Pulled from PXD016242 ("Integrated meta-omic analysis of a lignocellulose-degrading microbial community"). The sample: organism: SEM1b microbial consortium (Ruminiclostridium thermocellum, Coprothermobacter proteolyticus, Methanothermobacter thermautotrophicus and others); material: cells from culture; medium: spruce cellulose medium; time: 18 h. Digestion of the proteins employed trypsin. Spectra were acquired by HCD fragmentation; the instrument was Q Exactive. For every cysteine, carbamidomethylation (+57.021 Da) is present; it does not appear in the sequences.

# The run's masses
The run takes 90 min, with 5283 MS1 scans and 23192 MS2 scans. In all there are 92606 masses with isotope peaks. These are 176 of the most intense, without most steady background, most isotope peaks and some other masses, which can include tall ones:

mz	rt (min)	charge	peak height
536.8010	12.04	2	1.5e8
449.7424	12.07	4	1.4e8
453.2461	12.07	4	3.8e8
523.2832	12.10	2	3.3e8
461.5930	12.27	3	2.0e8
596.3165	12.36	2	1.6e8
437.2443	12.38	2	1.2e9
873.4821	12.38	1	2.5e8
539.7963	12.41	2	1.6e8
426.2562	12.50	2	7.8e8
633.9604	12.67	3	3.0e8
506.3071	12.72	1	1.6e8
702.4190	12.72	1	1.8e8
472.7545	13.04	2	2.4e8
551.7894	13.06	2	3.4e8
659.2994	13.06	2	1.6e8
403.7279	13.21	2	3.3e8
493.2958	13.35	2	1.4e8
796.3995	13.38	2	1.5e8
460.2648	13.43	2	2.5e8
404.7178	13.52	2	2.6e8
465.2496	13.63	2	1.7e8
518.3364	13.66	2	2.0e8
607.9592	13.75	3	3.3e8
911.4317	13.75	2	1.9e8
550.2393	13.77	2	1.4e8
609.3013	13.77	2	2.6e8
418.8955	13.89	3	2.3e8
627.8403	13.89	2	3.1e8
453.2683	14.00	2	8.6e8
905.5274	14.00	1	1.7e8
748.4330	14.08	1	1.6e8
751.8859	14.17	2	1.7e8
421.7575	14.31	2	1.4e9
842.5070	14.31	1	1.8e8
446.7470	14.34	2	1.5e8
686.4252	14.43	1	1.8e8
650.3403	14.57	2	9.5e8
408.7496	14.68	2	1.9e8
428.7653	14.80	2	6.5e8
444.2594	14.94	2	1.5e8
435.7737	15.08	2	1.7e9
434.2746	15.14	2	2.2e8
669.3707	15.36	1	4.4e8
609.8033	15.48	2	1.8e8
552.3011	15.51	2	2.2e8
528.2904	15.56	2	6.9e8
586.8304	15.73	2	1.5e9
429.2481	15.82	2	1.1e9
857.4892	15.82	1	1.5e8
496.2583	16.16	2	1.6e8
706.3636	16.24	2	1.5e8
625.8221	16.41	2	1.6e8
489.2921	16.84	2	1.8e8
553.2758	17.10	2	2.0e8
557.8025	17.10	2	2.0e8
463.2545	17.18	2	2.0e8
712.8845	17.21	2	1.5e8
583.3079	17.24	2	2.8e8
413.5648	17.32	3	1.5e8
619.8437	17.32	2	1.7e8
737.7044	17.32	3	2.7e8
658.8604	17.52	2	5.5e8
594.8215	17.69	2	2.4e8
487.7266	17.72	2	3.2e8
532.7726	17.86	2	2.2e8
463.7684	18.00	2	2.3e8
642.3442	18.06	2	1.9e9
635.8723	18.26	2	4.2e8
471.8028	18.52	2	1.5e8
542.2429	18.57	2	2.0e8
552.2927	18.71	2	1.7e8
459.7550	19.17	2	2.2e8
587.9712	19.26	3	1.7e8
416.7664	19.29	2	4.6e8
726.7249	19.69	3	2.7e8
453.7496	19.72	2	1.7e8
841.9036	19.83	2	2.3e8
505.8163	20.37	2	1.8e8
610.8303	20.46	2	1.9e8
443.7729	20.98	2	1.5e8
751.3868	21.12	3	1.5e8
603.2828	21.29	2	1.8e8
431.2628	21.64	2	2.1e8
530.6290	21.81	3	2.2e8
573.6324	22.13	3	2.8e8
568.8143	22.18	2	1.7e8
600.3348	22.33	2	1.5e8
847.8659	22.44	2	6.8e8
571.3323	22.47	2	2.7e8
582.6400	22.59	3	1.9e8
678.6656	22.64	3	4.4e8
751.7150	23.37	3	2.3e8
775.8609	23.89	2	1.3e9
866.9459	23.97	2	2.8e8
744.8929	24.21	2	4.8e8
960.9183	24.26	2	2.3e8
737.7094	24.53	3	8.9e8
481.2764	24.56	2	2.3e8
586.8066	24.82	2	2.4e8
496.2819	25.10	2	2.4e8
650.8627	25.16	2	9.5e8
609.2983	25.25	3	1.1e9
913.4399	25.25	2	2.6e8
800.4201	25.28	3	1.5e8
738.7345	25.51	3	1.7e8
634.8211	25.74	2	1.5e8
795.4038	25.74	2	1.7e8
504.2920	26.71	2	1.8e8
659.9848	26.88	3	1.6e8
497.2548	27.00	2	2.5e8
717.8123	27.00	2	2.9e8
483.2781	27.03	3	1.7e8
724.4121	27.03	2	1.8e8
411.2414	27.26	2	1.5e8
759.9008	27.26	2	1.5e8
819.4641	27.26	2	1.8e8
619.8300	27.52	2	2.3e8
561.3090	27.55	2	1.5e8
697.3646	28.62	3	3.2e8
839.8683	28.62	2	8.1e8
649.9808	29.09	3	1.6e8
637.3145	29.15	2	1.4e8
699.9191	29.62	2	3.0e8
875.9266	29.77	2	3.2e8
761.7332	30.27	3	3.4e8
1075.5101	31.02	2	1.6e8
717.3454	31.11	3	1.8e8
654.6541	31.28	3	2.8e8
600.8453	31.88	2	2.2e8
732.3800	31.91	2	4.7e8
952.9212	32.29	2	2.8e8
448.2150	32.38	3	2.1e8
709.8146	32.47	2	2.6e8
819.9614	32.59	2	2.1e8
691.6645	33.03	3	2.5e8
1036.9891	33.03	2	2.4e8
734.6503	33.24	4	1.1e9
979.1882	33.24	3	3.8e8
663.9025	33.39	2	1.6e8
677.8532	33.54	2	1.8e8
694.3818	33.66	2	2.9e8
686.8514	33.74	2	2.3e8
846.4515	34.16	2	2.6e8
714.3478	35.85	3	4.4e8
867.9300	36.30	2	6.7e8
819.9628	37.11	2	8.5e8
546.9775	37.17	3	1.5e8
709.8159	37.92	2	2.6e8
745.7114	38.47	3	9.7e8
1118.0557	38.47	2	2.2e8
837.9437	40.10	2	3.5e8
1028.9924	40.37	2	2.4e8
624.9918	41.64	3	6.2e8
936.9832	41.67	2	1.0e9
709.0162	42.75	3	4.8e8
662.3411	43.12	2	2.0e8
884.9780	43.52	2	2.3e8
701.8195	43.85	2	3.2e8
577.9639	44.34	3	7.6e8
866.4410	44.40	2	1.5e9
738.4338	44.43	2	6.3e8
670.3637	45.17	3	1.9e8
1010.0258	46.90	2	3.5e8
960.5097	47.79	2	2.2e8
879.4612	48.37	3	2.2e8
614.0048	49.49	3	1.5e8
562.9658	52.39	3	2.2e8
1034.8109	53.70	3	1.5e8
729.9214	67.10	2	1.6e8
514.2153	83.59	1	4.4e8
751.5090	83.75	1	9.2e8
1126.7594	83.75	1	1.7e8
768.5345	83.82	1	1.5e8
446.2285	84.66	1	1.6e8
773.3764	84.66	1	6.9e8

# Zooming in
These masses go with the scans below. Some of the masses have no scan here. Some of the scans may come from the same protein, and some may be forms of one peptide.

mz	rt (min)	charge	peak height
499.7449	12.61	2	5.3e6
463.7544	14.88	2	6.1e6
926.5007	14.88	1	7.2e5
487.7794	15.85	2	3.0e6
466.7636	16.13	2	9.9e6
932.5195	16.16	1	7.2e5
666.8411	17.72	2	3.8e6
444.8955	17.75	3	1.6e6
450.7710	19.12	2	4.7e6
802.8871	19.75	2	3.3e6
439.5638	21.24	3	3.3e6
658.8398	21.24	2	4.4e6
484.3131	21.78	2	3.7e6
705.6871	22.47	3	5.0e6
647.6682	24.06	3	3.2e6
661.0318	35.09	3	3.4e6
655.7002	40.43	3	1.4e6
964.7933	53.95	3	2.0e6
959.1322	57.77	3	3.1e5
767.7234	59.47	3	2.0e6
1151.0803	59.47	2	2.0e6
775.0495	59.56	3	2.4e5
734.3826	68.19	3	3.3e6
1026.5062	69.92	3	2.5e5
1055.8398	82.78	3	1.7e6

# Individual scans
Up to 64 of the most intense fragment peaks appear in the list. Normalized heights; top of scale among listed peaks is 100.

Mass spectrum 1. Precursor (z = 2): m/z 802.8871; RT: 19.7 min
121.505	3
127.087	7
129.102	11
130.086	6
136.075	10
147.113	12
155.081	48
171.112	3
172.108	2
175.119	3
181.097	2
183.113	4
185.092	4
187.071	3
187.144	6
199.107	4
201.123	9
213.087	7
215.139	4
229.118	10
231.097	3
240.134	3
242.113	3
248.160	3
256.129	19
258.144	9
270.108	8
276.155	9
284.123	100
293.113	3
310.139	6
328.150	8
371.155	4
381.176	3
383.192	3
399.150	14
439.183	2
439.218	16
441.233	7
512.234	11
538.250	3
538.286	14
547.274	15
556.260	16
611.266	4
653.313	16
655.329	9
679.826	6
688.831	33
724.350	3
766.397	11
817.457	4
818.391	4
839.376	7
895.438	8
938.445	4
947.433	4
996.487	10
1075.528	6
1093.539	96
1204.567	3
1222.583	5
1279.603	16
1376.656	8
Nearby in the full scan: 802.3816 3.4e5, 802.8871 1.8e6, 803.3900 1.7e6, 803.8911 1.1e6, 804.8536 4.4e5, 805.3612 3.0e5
ID: IDPGEPTEIDVYEK
Match probability: 99%
Not ruled out: none
Matched peaks:
127.087,int PG-CO
129.102,y1-H2O
130.086,y1-NH3
136.075,imm(Y)
147.113,y1
155.081,int PG
171.112,int PT-CO
181.097,int PT-H2O
185.092,int DP-CO
187.071,int GE
199.107,int PT
201.123,a2
213.087,int DP
229.118,b2
231.097,int TE
258.144,y2-H2O
270.108,int DPG
276.155,y2
284.123,int PGE
293.113,int YE
310.139,int EPT-H2O
328.150,int EPT
381.176,int PGEP
383.192,b4
399.150,int DPGE
439.218,y3
441.233,int PTEI
512.234,b5
538.286,y4
547.274,y9 2+
556.260,int PTEID
611.266,int PGEPTE
653.313,y5
655.329,int PTEIDV
679.826,y12-H2O 2+
688.831,y12 2+
766.397,y6
839.376,b8
895.438,y7
996.487,y8
1075.528,y9-H2O
1093.539,y9
1204.567,y10-H2O
1222.583,y10
1279.603,y11
1376.656,y12

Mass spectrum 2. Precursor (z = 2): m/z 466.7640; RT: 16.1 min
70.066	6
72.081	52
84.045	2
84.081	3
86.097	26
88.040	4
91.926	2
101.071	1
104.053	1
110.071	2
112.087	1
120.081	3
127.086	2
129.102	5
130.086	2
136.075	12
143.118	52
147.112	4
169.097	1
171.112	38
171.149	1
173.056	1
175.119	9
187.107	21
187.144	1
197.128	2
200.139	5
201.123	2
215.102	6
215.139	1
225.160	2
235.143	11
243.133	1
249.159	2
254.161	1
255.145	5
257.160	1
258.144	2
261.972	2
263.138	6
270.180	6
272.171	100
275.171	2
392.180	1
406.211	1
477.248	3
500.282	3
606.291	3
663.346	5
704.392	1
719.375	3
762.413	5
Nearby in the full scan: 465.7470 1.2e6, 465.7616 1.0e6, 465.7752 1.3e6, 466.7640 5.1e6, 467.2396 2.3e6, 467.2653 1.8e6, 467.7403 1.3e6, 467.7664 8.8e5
ID: AVVYLDPR
Match probability: 98%
Not ruled out: none
Matched peaks:
70.066,imm(P)
72.081,imm(V)
86.097,imm(L/I)
88.040,imm(D)
112.087,imm(R-NH3)
136.075,imm(Y)
143.118,a2
171.112,b2
175.119,y1
235.143,int VY-CO
254.161,y2-H2O
255.145,y2-NH3
263.138,int VY
270.180,b3
272.171,y2
392.180,int YLD
500.282,y4
663.346,y5
762.413,y6

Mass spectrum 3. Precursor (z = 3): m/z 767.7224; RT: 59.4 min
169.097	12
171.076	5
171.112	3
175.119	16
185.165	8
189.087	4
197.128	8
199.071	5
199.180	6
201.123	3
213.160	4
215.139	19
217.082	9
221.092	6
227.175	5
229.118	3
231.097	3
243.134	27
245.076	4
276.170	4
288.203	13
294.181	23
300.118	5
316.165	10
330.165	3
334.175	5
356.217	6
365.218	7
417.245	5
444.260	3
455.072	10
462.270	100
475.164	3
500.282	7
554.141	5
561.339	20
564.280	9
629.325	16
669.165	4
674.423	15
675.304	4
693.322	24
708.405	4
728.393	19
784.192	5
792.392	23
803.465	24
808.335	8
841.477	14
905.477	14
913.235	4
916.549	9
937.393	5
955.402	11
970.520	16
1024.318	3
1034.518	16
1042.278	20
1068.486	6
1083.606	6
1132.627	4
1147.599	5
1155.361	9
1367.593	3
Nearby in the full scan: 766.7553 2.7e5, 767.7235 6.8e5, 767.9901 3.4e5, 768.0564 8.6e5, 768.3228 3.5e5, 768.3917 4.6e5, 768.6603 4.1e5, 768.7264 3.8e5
ID: YGITEEDFLTSELELVPAFK
Match probability: 99%
Not ruled out: none
Matched peaks:
169.097,int PA
171.076,int TS-H2O
171.112,int GI
185.165,int LV-CO
189.087,int TS
197.128,int VP
199.071,int SE-H2O
213.160,int LV
215.139,int IT
217.082,int SE
221.092,b2
231.097,int TE
243.134,int EL
245.076,int ED
276.170,y2-H2O
294.181,y2
316.165,b3-H2O
330.165,int SEL
334.175,b3
356.217,int LEL
365.218,y3
444.260,y4-H2O
462.270,y4
475.164,int TEED
561.339,y5
674.423,y6
675.304,b6-H2O
803.465,y7
808.335,b7
916.549,y8
937.393,b8-H2O
955.402,b8
1068.486,b9
1132.627,y10
1367.593,b12-H2O

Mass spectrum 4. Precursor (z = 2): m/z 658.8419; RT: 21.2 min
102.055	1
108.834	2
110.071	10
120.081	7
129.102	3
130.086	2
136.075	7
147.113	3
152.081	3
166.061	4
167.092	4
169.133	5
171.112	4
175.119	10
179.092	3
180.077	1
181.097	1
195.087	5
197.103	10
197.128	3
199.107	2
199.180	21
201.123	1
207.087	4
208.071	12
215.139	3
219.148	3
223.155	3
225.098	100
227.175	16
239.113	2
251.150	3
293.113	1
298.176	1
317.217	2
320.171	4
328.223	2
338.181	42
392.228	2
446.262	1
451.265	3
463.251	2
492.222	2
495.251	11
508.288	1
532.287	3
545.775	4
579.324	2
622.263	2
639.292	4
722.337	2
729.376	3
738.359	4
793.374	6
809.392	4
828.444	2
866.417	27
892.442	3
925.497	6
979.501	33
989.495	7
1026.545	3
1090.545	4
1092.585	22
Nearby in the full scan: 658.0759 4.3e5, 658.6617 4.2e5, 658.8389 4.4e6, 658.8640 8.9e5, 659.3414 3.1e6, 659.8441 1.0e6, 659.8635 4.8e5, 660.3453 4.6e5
ID: SHILGAVFGMER
Match probability: 99%
Not ruled out: none
Matched peaks:
102.055,imm(E)
110.071,imm(H)
120.081,imm(F)
171.112,int LG
175.119,y1
197.103,a2
207.087,b2-H2O
223.155,int HI-CO
225.098,b2
251.150,int HI
320.171,b3-H2O
338.181,b3
451.265,b4
492.222,y4
508.288,b5
579.324,b6
622.263,y5-NH3
639.292,y5
738.359,y6
809.392,y7
866.417,y8
979.501,y9
1092.585,y10
Probably mixed in: LITPVAM(+15.99)EEGLK [z=2] - y1 147.113, b2 227.175, y3 317.217, b3 328.223, y4 446.262, y6 722.337, y7 793.374, y8 892.442, y9 989.495, y10 1090.545

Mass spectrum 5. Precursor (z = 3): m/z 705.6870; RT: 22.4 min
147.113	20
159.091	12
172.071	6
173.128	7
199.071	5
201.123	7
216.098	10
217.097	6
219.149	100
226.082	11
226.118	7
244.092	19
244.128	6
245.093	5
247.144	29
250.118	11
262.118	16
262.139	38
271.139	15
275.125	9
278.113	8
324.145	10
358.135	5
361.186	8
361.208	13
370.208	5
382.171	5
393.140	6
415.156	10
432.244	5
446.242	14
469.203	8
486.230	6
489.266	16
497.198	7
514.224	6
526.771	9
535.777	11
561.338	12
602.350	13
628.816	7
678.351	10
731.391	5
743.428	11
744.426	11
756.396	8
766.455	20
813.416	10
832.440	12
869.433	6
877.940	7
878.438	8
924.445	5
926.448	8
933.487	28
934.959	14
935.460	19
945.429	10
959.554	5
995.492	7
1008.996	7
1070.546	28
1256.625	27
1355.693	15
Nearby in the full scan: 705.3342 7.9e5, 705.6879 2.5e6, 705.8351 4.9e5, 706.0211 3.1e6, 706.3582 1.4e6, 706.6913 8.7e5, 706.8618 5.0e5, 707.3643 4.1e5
ID: VFNENGVVWHTSE(+14.02)LGAVDK
Match probability: 70%
Not ruled out: none
Matched peaks:
147.113,y1
159.091,imm(W)
172.071,int NG
216.098,int NE-CO
219.149,a2
226.082,int NE-H2O
244.092,int NE
244.128,y2-H2O
245.093,int NE isotope
247.144,b2
262.118,int FN
262.139,y2
271.139,int NGV
324.145,int WH
358.135,int NEN
361.186,b3
361.208,y3
370.208,int NGVV
415.156,int NENG
432.244,y4
469.203,int HTSE(+14.02)
489.266,y5
526.771,y10-H2O 2+
535.777,y10 2+
602.350,y6
628.816,y11 2+
678.351,y12 2+
756.396,y14 2+
813.416,y15 2+
832.440,y8
926.448,y17-NH3 2+
933.487,y9
934.959,y17 2+
935.460,y17 2+ isotope
1070.546,y10
1256.625,y11
1355.693,y12

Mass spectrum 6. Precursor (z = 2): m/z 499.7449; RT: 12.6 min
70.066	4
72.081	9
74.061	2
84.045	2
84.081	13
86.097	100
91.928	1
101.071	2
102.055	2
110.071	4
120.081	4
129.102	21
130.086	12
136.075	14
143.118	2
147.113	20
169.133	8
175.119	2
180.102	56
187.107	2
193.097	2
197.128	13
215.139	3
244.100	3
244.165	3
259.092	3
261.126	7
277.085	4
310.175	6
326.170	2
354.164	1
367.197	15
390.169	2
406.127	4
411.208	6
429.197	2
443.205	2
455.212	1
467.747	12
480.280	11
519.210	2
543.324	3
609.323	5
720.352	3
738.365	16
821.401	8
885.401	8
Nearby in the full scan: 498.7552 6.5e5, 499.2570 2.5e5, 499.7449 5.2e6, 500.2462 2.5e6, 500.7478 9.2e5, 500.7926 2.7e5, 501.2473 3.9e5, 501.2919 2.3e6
ID: unidentified

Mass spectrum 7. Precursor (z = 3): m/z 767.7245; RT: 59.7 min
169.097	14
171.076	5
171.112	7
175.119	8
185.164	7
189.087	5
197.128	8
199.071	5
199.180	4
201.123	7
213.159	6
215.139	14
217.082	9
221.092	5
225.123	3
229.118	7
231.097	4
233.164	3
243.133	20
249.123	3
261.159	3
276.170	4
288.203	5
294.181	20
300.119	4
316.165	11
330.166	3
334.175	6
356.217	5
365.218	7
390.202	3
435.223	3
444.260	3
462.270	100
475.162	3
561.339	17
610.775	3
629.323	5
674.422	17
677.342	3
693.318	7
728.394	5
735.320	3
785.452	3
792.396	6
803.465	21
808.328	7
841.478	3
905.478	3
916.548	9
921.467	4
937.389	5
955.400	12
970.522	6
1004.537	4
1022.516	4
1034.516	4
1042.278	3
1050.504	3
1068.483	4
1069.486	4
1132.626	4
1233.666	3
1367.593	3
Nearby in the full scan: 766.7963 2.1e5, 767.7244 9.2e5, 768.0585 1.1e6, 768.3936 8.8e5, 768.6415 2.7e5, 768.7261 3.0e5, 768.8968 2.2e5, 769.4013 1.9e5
Same precursor as scan 3 and at about the same time. The peaks in common include scan 3's y2, y3, y4, y5, y6, y7, y8 and y10.
ID: YGITEEDFLTSELELVPAFK
Match probability: 99%
Not ruled out: none
Matched peaks:
169.097,int PA
171.076,int TS-H2O
171.112,int GI
185.164,int LV-CO
189.087,int TS
197.128,int VP
199.071,int SE-H2O
213.159,int LV
215.139,int IT
217.082,int SE
221.092,b2
225.123,int EL-H2O
231.097,int TE
233.164,int FL-CO
243.133,int EL
261.159,int FL
276.170,y2-H2O
294.181,y2
316.165,b3-H2O
330.166,int SEL
334.175,b3
356.217,int LEL
365.218,y3
435.223,b4
444.260,y4-H2O
462.270,y4
475.162,int TEED
561.339,y5
674.422,y6
785.452,y7-H2O
803.465,y7
808.328,b7
916.548,y8
937.389,b8-H2O
955.400,b8
1068.483,b9
1069.486,b9 isotope
1132.626,y10
1233.666,y11
1367.593,b12-H2O

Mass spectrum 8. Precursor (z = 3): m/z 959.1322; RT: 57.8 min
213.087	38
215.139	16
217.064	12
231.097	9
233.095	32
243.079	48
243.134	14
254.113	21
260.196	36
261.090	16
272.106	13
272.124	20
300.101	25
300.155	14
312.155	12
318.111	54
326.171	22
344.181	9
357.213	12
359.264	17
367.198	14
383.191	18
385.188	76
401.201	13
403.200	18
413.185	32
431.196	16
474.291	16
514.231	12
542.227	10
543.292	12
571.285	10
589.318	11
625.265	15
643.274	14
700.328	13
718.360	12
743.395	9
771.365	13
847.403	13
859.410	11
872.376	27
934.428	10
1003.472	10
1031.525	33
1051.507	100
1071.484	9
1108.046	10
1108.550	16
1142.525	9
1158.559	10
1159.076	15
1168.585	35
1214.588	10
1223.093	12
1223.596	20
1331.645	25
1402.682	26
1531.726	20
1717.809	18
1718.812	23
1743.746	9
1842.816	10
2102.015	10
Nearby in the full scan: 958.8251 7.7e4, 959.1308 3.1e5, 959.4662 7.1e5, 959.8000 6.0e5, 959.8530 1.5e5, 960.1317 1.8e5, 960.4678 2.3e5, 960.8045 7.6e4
ID: EMGIETLPSSLWEAYHALEEDDVIK
Match probability: 99%
Not ruled out: none
Matched peaks:
213.087,int ET-H2O
215.139,int TL
231.097,int ET
233.095,a2
243.079,b2-H2O
243.134,int IE
254.113,int PSS-H2O
260.196,y2
261.090,b2
272.124,int PSS
300.101,b3-H2O
300.155,int GIE
318.111,b3
326.171,int IET-H2O
344.181,int IET
359.264,y3
401.201,int GIET
403.200,a4
413.185,b4-H2O
431.196,b4
474.291,y4
542.227,b5-H2O
571.285,int PSSLW
589.318,y5
643.274,b6-H2O
700.328,int PSSLWE
718.360,y6
847.403,y7
859.410,y14 2+
1031.525,y9
1051.507,y18 2+
1108.046,y19 2+
1108.550,y19 2+ isotope
1158.559,b11
1168.585,y10
1214.588,y21-NH3 2+
1223.093,y21 2+
1223.596,y21 2+ isotope
1331.645,y11
1402.682,y12
1531.726,y13
1717.809,y14
1718.812,y14 isotope
2102.015,y18

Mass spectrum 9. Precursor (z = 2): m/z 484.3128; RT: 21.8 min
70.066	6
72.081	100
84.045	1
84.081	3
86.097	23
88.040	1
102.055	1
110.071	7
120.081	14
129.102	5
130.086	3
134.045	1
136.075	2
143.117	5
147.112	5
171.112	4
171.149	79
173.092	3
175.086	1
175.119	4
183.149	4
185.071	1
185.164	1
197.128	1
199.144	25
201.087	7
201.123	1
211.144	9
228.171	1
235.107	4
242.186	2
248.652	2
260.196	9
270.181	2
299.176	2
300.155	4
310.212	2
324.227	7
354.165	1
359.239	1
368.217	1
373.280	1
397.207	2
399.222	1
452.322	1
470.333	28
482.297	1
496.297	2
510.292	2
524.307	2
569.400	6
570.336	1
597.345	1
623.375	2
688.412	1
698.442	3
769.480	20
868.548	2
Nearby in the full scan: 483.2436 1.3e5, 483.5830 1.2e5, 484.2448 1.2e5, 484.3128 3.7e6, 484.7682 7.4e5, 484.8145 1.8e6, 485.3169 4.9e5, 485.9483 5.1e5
ID: VVAEVPLLK
Match probability: 99%
Not ruled out: none
Matched peaks:
70.066,imm(P)
72.081,imm(V)
84.045,imm(E-H2O)
84.081,imm(K-NH3)
86.097,imm(L/I)
102.055,imm(E)
129.102,y1-H2O
130.086,y1-NH3
143.117,int VA-CO
147.112,y1
171.112,int VA
171.149,a2
173.092,int AE-CO
183.149,int PL-CO
197.128,int VP
199.144,b2
201.087,int AE
211.144,int PL
242.186,a3
260.196,y2
270.181,b3
300.155,int VAE
310.212,int VPL
324.227,int PLL
373.280,y3
397.207,int AEVP
399.222,b4
452.322,y4-H2O
470.333,y4
569.400,y5
698.442,y6
769.480,y7
868.548,y8

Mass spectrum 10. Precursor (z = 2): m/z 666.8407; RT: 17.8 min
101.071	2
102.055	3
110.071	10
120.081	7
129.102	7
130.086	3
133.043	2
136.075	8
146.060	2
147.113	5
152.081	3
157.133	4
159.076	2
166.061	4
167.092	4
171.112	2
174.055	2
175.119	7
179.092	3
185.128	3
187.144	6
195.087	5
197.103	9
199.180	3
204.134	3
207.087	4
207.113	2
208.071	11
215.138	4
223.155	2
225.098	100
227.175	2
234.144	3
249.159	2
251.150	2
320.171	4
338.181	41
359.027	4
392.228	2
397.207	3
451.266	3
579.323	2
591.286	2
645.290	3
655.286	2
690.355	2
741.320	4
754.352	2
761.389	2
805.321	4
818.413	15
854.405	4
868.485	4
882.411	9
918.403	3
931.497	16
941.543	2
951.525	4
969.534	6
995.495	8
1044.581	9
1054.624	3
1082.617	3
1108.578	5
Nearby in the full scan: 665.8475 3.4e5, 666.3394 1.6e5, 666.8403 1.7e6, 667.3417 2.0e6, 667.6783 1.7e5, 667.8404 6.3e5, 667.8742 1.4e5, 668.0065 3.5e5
Compared with scan 4, the neutral mass is about 16.00 Da heavier. Shared peaks include scan 4's b2, b3, b4, b6 and y1. Shifted by that mass: that scan's y5 to 655.286, y6 to 754.352, y8 to 882.411, y9 to 995.495, y10 to 1108.578.
ID: SHILGAVFGM(+15.99)ER
Match probability: 99%
Not ruled out: none
Matched peaks:
102.055,imm(E)
110.071,imm(H)
120.081,imm(F)
171.112,int LG
175.119,y1
197.103,a2
199.180,int IL-CO
207.087,b2-H2O
223.155,int HI-CO
225.098,b2
227.175,int IL
251.150,int HI
320.171,b3-H2O
338.181,b3
451.266,b4
579.323,b6
591.286,y5-CH4SO
655.286,y5
690.355,y6-CH4SO
754.352,y6
761.389,y7-CH4SO
818.413,y8-CH4SO
882.411,y8
931.497,y9-CH4SO
995.495,y9
1044.581,y10-CH4SO
1108.578,y10

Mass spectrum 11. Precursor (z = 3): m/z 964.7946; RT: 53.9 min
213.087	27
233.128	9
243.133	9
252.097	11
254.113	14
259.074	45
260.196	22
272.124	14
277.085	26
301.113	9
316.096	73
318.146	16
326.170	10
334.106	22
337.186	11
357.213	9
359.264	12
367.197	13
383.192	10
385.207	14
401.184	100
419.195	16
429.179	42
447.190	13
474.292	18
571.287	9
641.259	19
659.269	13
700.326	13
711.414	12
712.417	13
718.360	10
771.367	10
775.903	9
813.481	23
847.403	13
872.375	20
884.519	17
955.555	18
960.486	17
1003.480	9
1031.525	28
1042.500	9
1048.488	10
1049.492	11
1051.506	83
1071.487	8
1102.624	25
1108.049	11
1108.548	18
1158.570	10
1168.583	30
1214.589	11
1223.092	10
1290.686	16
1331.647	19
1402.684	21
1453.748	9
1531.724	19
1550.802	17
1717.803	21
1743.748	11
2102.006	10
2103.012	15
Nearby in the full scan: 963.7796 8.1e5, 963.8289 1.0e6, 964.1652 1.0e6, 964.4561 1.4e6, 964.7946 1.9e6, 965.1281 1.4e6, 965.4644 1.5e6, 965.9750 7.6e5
ID: EM(+15.99)GIETLPSSLWEAYHALEEDDVIK isolated at M+1
Match probability: 99%
Not ruled out: none
Matched peaks:
213.087,b2-CH4SO
243.133,int IE
254.113,int PSS-H2O
259.074,b2-H2O
260.196,y2
272.124,int PSS
277.085,b2
316.096,b3-H2O
318.146,int M(+15.99)GI
334.106,b3
359.264,y3
383.192,b4-CH4SO
385.207,int LPSS
419.195,a4
429.179,b4-H2O
447.190,b4
474.292,y4
571.287,int PSSLW
659.269,b6-H2O
700.326,int PSSLWE
718.360,y6
847.403,y7
960.486,y8
1031.525,y9
1042.500,y18-H2O 2+
1051.506,y18 2+
1108.049,y19 2+
1108.548,y19 2+ isotope
1158.570,y20 2+
1168.583,y10
1214.589,y21-NH3 2+
1223.092,y21 2+
1331.647,y11
1402.684,y12
1531.724,y13
1717.803,y14
2102.006,y18
2103.012,y18 isotope

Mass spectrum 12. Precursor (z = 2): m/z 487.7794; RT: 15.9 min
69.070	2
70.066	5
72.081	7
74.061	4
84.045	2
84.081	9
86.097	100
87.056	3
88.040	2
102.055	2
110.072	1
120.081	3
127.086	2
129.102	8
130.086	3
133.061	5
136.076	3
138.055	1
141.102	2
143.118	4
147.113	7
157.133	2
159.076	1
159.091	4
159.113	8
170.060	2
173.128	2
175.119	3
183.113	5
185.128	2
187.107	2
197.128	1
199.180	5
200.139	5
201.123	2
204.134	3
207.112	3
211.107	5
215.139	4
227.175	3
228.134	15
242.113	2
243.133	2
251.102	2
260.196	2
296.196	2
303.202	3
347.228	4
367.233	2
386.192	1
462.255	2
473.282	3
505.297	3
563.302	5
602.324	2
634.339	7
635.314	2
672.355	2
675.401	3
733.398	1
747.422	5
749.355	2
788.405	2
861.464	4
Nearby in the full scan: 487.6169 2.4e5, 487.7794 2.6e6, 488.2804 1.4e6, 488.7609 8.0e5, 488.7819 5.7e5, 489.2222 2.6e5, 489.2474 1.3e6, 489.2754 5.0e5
ID: INLATDSLK
Match probability: 99%
Not ruled out: none
Matched peaks:
74.061,imm(T)
84.081,imm(K-NH3)
86.097,imm(L/I)
87.056,imm(N)
88.040,imm(D)
129.102,y1-H2O
130.086,y1-NH3
147.113,y1
157.133,int LA-CO
173.128,int SL-CO
183.113,int SL-H2O
185.128,int LA
200.139,a2
201.123,int SL
211.107,b2-NH3
228.134,b2
260.196,y2
347.228,y3
462.255,y4
563.302,y5
634.339,y6
747.422,y7
861.464,y8

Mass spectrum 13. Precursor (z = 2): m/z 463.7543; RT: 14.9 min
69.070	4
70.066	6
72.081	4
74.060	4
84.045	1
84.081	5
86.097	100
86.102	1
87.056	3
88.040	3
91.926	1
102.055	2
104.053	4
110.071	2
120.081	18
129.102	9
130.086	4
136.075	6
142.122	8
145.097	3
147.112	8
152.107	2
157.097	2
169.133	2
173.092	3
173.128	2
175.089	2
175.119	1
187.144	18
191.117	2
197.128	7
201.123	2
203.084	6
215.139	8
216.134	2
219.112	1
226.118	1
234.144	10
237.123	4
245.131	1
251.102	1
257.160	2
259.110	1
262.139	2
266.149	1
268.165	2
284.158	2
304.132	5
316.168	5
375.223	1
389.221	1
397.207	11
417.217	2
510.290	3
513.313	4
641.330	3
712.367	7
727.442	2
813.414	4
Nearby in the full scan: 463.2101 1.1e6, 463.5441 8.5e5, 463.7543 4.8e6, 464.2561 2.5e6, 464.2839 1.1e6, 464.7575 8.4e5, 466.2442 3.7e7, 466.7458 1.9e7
ID: ITAMIYSK
Match probability: 99%
Not ruled out: none
Matched peaks:
74.060,imm(T)
84.081,imm(K-NH3)
86.097,imm(L/I)
104.053,imm(M)
129.102,y1-H2O
130.086,y1-NH3
136.075,imm(Y)
145.097,int TA-CO
147.112,y1
173.092,int TA
175.089,int AM-CO
187.144,a2
197.128,b2-H2O
203.084,int AM
215.139,b2
216.134,y2-H2O
234.144,y2
245.131,int MI
251.102,int YS
268.165,b3-H2O
304.132,int TAM
316.168,int AMI
389.221,a4
397.207,y3
417.217,b4
510.290,y4
641.330,y5
712.367,y6
813.414,y7

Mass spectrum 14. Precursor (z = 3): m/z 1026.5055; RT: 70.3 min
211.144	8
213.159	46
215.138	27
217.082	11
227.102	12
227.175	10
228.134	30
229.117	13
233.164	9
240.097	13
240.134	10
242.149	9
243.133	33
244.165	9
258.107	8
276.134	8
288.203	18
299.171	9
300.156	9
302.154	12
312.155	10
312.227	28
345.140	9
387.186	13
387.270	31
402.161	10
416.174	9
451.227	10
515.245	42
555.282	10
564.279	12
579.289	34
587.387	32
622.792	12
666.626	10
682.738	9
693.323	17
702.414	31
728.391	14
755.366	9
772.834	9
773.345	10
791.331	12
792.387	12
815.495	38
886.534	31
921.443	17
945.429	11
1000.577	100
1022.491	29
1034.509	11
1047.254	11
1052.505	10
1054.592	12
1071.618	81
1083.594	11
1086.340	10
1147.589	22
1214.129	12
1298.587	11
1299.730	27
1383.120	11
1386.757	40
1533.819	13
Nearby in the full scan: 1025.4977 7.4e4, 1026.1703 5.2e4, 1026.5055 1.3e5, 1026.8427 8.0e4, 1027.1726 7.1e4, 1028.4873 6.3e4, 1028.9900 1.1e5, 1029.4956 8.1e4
ID: VSAEQSEAVNQTDNAFSDIANAIDSIVLR
Match probability: 90%
Not ruled out: none
Matched peaks:
213.159,int IV
217.082,int SE
229.117,int DI
240.097,int EQ-H2O
240.134,b3-H2O
258.107,int EQ
288.203,y2
299.171,int IAN
300.156,int EAV
345.140,int EQS
387.186,b4
387.270,y3
402.161,int TDNA
416.174,int SAEQ
515.245,b5
587.387,y5
702.414,y6
815.495,y7
886.534,y8
1000.577,y9
1054.592,y10-NH3
1071.618,y10
1299.730,y12
1386.757,y13
1533.819,y14

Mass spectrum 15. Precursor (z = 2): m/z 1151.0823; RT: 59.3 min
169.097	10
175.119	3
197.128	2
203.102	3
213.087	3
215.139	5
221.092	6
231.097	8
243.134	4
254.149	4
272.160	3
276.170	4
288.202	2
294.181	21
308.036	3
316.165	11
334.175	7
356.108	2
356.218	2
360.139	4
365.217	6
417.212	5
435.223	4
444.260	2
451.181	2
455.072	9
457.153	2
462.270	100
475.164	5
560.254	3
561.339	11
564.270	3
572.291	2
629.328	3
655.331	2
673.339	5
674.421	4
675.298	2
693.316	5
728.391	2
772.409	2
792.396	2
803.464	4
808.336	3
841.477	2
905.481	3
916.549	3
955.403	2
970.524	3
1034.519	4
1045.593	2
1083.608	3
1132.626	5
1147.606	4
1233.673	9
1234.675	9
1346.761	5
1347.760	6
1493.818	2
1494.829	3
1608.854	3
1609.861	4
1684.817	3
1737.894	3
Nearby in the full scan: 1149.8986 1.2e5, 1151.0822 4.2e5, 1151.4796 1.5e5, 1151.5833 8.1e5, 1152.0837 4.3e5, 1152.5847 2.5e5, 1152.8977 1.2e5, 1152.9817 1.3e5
The same neutral mass as scan 7, in a different charge state and at about the same time. Recurring here: scan 7's y3, y4, y5, y6, y7, y8, y10 and y11.
ID: YGITEEDFLTSELELVPAFK
Match probability: 99%
Not ruled out: none
Matched peaks:
169.097,int PA
197.128,int VP
203.102,int TE-CO
213.087,int TE-H2O
215.139,int IT
221.092,b2
231.097,int TE
243.134,int EL
254.149,int GIT-H2O
272.160,int GIT
276.170,y2-H2O
294.181,y2
316.165,b3-H2O
334.175,b3
356.218,int LEL
360.139,int TEE
365.217,y3
417.212,b4-H2O
435.223,b4
444.260,y4-H2O
462.270,y4
475.164,int TEED
561.339,y5
564.270,b5
674.421,y6
675.298,b6-H2O
803.464,y7
808.336,b7
916.549,y8
955.403,b8
1045.593,y9
1132.626,y10
1233.673,y11
1234.675,y11 isotope
1346.761,y12
1347.760,y12 isotope
1493.818,y13
1494.829,y13 isotope
1608.854,y14
1609.861,y14 isotope
1737.894,y15

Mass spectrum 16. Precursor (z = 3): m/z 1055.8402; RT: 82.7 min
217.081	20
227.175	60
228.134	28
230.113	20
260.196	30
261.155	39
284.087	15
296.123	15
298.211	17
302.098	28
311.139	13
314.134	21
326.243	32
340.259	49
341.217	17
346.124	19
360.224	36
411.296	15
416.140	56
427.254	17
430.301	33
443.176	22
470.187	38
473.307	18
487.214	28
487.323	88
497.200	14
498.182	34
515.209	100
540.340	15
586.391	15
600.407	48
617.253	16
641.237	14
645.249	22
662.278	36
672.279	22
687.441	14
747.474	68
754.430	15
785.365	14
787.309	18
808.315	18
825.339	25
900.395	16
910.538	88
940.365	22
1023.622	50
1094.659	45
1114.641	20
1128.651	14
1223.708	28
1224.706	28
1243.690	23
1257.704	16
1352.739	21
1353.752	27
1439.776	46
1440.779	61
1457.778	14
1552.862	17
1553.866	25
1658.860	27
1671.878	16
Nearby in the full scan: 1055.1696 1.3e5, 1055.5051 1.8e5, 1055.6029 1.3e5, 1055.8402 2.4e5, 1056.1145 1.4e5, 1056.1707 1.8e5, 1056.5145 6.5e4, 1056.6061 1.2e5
ID: DGENVFYDPDTETQLSEEALYFIGGLLK isolated at M+2
Match probability: 98%
Not ruled out: none
Matched peaks:
217.081,int DT
227.175,int LL
228.134,int IGG
230.113,int TQ
260.196,y2
284.087,b3-H2O
296.123,int PDT-H2O
302.098,b3
311.139,int FY
314.134,int PDT
341.217,int IGGL
346.124,int DTE
416.140,b4
430.301,y4
443.176,int PDTE
487.214,a5
487.323,y5
497.200,b5-H2O
498.182,b5-NH3
515.209,b5
600.407,y6
645.249,b6-NH3
662.278,b6
672.279,int PDTETQ
747.474,y7
808.315,b7-NH3
825.339,b7
910.538,y8
940.365,b8
1023.622,y9
1094.659,y10
1223.708,y11
1224.706,y11 isotope
1352.739,y12
1353.752,y12 isotope
1439.776,y13
1440.779,y13 isotope
1552.862,y14
1553.866,y14 isotope

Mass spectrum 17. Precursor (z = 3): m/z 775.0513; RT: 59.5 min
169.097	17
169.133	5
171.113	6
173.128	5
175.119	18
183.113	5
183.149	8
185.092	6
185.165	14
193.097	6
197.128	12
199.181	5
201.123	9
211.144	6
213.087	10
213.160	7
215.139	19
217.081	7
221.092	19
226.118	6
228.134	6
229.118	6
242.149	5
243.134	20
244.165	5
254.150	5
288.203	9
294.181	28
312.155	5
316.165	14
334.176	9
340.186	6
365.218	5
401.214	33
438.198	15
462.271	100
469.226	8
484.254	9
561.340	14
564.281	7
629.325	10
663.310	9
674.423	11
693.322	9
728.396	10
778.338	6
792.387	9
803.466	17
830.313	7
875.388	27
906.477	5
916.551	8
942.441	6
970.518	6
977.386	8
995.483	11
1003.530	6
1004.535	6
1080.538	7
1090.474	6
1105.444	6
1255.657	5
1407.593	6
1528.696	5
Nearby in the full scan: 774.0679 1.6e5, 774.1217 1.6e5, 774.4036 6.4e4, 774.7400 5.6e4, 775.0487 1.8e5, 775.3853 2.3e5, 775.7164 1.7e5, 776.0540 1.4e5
ID: unknown

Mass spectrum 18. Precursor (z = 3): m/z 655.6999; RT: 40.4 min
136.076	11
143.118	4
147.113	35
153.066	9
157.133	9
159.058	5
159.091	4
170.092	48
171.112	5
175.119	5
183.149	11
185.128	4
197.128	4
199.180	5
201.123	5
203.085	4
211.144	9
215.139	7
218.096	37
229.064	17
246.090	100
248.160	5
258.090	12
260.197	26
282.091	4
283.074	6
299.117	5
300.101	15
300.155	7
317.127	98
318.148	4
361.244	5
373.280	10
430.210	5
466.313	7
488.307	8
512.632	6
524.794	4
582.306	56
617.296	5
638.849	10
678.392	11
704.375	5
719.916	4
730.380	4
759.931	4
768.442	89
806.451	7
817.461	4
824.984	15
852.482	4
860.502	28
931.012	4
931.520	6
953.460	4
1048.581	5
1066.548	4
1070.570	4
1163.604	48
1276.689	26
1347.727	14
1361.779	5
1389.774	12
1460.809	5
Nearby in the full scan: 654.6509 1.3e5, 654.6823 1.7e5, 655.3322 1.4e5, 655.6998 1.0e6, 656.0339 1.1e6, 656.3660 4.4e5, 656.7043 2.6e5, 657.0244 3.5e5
ID: NMAIPLVRPDQIEDIIK
Match probability: 99%
Not ruled out: none
Matched peaks:
147.113,y1
157.133,int AI-CO
183.149,int IP-CO
185.128,int AI
203.085,int MA
211.144,int IP
218.096,a2
229.064,b2-NH3
246.090,b2
260.197,y2
299.117,b3-H2O
300.101,b3-NH3
317.127,b3
373.280,y3
430.210,b4
466.313,int PLVR
488.307,y4
678.392,int PLVRPD
719.916,y12 2+
759.931,y13-NH3 2+
768.442,y13 2+
824.984,y14 2+
860.502,y15 2+
1070.570,y9

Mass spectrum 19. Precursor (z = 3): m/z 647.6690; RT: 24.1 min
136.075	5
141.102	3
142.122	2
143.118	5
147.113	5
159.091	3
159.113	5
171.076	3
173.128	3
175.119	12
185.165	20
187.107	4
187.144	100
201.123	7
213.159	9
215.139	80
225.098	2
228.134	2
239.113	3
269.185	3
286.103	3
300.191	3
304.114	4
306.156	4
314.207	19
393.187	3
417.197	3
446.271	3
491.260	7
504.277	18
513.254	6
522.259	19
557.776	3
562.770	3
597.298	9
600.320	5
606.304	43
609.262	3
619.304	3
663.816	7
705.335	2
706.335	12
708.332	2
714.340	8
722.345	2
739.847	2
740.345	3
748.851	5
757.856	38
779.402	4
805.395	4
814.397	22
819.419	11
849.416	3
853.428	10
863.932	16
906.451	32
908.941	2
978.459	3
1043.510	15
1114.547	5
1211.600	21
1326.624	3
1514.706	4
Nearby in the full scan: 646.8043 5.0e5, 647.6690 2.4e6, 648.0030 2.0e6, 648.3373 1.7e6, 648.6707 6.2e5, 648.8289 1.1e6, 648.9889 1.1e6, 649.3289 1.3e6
ID: TLVISTDPAHSLSDSLER
Match probability: 99%
Not ruled out: none
Matched peaks:
173.128,int IS-CO
175.119,y1
185.165,int LV-CO
187.144,a2
201.123,int IS
213.159,int LV
215.139,b2
225.098,int HS
286.103,int STD-H2O
300.191,int VIS
304.114,int STD
306.156,int PAH
314.207,b3
393.187,int PAHS
417.197,int ISTD
504.277,y4
513.254,y9-H2O 2+
522.259,y9 2+
557.776,y10 2+
597.298,y11-H2O 2+
606.304,y11 2+
619.304,y5
663.816,y12 2+
705.335,y13-H2O 2+
706.335,y6
714.340,y13 2+
748.851,y14-H2O 2+
757.856,y14 2+
805.395,y15-H2O 2+
814.397,y15 2+
819.419,y7
863.932,y16 2+
906.451,y8
1043.510,y9
1114.547,y10
1211.600,y11
1326.624,y12
1514.706,y14

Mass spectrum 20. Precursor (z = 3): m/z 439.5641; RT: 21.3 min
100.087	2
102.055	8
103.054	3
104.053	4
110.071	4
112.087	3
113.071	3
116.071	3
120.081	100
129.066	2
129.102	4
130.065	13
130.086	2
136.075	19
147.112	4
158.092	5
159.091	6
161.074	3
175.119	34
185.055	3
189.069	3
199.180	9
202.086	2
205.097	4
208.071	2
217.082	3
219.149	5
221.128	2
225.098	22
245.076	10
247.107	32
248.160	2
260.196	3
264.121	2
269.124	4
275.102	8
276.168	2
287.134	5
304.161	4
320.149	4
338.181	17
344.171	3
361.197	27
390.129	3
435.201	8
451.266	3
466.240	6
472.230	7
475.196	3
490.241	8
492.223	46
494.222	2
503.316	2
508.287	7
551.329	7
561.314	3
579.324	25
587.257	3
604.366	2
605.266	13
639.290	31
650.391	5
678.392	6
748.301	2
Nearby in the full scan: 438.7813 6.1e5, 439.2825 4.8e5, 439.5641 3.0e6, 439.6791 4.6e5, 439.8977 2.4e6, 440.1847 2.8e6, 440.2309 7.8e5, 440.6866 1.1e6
Same neutral mass as scan 4, in a different charge state and at about the same time. Shared peaks include scan 4's b2, b3, b4, b5, b6, y1, y4 and y5.
ID: SHILGAVFGMER
Match probability: 99%
Not ruled out: none
Matched peaks:
102.055,imm(E)
104.053,imm(M)
110.071,imm(H)
112.087,imm(R-NH3)
120.081,imm(F)
129.066,int GA
158.092,y1-NH3
161.074,int GM-CO
175.119,y1
189.069,int GM
205.097,int FG
225.098,b2
287.134,y2-NH3
304.161,y2
320.149,y5 2+
338.181,b3
435.201,y3
451.266,b4
475.196,y4-NH3
492.223,y4
508.287,b5
551.329,a6
561.314,b6-H2O
579.324,b6
639.290,y5
678.392,b7

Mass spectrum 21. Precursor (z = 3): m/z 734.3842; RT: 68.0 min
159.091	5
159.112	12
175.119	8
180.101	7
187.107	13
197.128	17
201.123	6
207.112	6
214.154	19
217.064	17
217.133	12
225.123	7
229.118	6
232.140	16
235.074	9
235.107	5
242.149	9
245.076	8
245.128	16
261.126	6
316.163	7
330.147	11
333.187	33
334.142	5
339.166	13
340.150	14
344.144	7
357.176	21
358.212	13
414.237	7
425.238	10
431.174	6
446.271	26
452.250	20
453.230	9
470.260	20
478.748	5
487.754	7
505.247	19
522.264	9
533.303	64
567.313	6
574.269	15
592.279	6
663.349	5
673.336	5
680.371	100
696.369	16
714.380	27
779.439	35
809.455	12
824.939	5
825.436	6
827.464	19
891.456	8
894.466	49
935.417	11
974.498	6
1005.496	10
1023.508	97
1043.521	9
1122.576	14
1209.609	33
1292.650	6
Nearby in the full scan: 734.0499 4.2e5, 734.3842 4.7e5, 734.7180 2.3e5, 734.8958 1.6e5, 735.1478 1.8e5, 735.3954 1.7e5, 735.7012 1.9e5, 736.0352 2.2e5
ID: unassigned

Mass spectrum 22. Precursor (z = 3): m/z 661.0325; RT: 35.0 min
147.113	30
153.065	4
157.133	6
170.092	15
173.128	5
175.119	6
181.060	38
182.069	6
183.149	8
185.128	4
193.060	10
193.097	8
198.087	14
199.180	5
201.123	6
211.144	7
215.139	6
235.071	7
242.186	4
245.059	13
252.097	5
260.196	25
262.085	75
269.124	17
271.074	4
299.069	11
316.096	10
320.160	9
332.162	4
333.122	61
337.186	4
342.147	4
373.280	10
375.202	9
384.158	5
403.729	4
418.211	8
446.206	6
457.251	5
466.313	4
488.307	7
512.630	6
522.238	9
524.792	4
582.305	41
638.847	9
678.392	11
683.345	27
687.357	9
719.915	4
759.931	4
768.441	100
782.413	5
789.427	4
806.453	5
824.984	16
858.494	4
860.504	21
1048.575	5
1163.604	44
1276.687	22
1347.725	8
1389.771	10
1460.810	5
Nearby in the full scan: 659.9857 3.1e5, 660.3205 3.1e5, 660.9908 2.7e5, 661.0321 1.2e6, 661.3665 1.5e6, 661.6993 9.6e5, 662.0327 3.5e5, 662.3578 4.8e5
Relative to scan 18, this peptide measures about 16.00 Da heavier. Shared peaks include that scan's y1, y2, y3, y4, y12 2+, y13 2+, y14 2+ and y15 2+. Shifted by that mass: that scan's b2 to 262.085, b3 to 333.122, b4 to 446.206.
ID: NM(+15.99)AIPLVRPDQIEDIIK
Match probability: 99%
Not ruled out: none
Matched peaks:
147.113,y1
157.133,int AI-CO
183.149,int IP-CO
185.128,int AI
198.087,b2-CH4SO
211.144,int IP
242.186,y2-H2O
245.059,b2-NH3
260.196,y2
262.085,b2
269.124,b3-CH4SO
316.096,b3-NH3
332.162,int M(+15.99)AI
333.122,b3
373.280,y3
418.211,a4
446.206,b4
466.313,int PLVR
488.307,y4
678.392,int PLVRPD
719.915,y12 2+
759.931,y13-NH3 2+
768.441,y13 2+
824.984,y14 2+
858.494,y7
860.504,y15 2+

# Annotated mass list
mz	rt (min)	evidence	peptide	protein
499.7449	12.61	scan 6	unknown	-
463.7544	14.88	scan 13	ITAMIYSK	LarA-like N-terminal domain-containing protein (L7VRR9)
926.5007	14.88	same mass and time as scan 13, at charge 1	ITAMIYSK	LarA-like N-terminal domain-containing protein (L7VRR9)
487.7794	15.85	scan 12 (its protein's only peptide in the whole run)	INLATDSLK	fliY (rests on one peptide)
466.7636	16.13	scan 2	AVVYLDPR	LarA-like N-terminal domain-containing protein (L7VRR9)
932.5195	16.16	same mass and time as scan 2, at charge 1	AVVYLDPR	LarA-like N-terminal domain-containing protein (L7VRR9)
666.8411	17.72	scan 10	SHILGAVFGM(+15.99)ER	LarA-like N-terminal domain-containing protein (L7VRR9)
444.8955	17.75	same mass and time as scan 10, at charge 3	SHILGAVFGM(+15.99)ER	LarA-like N-terminal domain-containing protein (L7VRR9)
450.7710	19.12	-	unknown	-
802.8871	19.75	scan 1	IDPGEPTEIDVYEK	glnA
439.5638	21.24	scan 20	SHILGAVFGMER	LarA-like N-terminal domain-containing protein (L7VRR9)
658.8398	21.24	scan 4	SHILGAVFGMER	LarA-like N-terminal domain-containing protein (L7VRR9)
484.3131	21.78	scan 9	VVAEVPLLK	MTH_1511
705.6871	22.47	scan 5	VFNENGVVWHTSE(+14.02)LGAVDK (uncertain)	apeA, if the peptide is right
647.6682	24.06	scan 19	TLVISTDPAHSLSDSLER	MTH_1511
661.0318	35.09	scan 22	NM(+15.99)AIPLVRPDQIEDIIK	glnA
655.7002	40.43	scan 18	NMAIPLVRPDQIEDIIK	glnA
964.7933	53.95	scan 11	EM(+15.99)GIETLPSSLWEAYHALEEDDVIK isolated at M+1	glnA
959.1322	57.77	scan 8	EMGIETLPSSLWEAYHALEEDDVIK	glnA
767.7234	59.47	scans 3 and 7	YGITEEDFLTSELELVPAFK	apeA
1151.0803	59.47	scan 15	YGITEEDFLTSELELVPAFK	apeA
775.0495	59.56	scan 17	unknown	-
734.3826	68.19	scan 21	unknown	-
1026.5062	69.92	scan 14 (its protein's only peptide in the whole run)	VSAEQSEAVNQTDNAFSDIANAIDSIVLR	Methyl-accepting chemotaxis sensory transducer (A3DIT3) (rests on one peptide)
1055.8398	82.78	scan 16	DGENVFYDPDTETQLSEEALYFIGGLLK isolated at M+2	glnA

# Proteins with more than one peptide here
- Scans 1, 8, 11, 16, 18 and 22: 4 peptides of Glutamine synthetase (glnA, O27612, Methanothermobacter thermautotrophicus). These scans cover residues 33-49, 252-279, 361-374 and 381-405 of its 442 residues.
- Scans 2, 4, 10, 13 and 20: 3 peptides of LarA-like N-terminal domain-containing protein (Cst_c25250, L7VRR9, Thermoclostridium stercorarium). These scans cover residues 73-80, 199-210 and 286-293 of its 442 residues.
- Scans 9 and 19: 2 peptides of Putative arsenical pump-driving ATPase (MTH_1511, O27555, Methanothermobacter thermautotrophicus). These scans cover residues 45-62 and 293-301 of its 324 residues.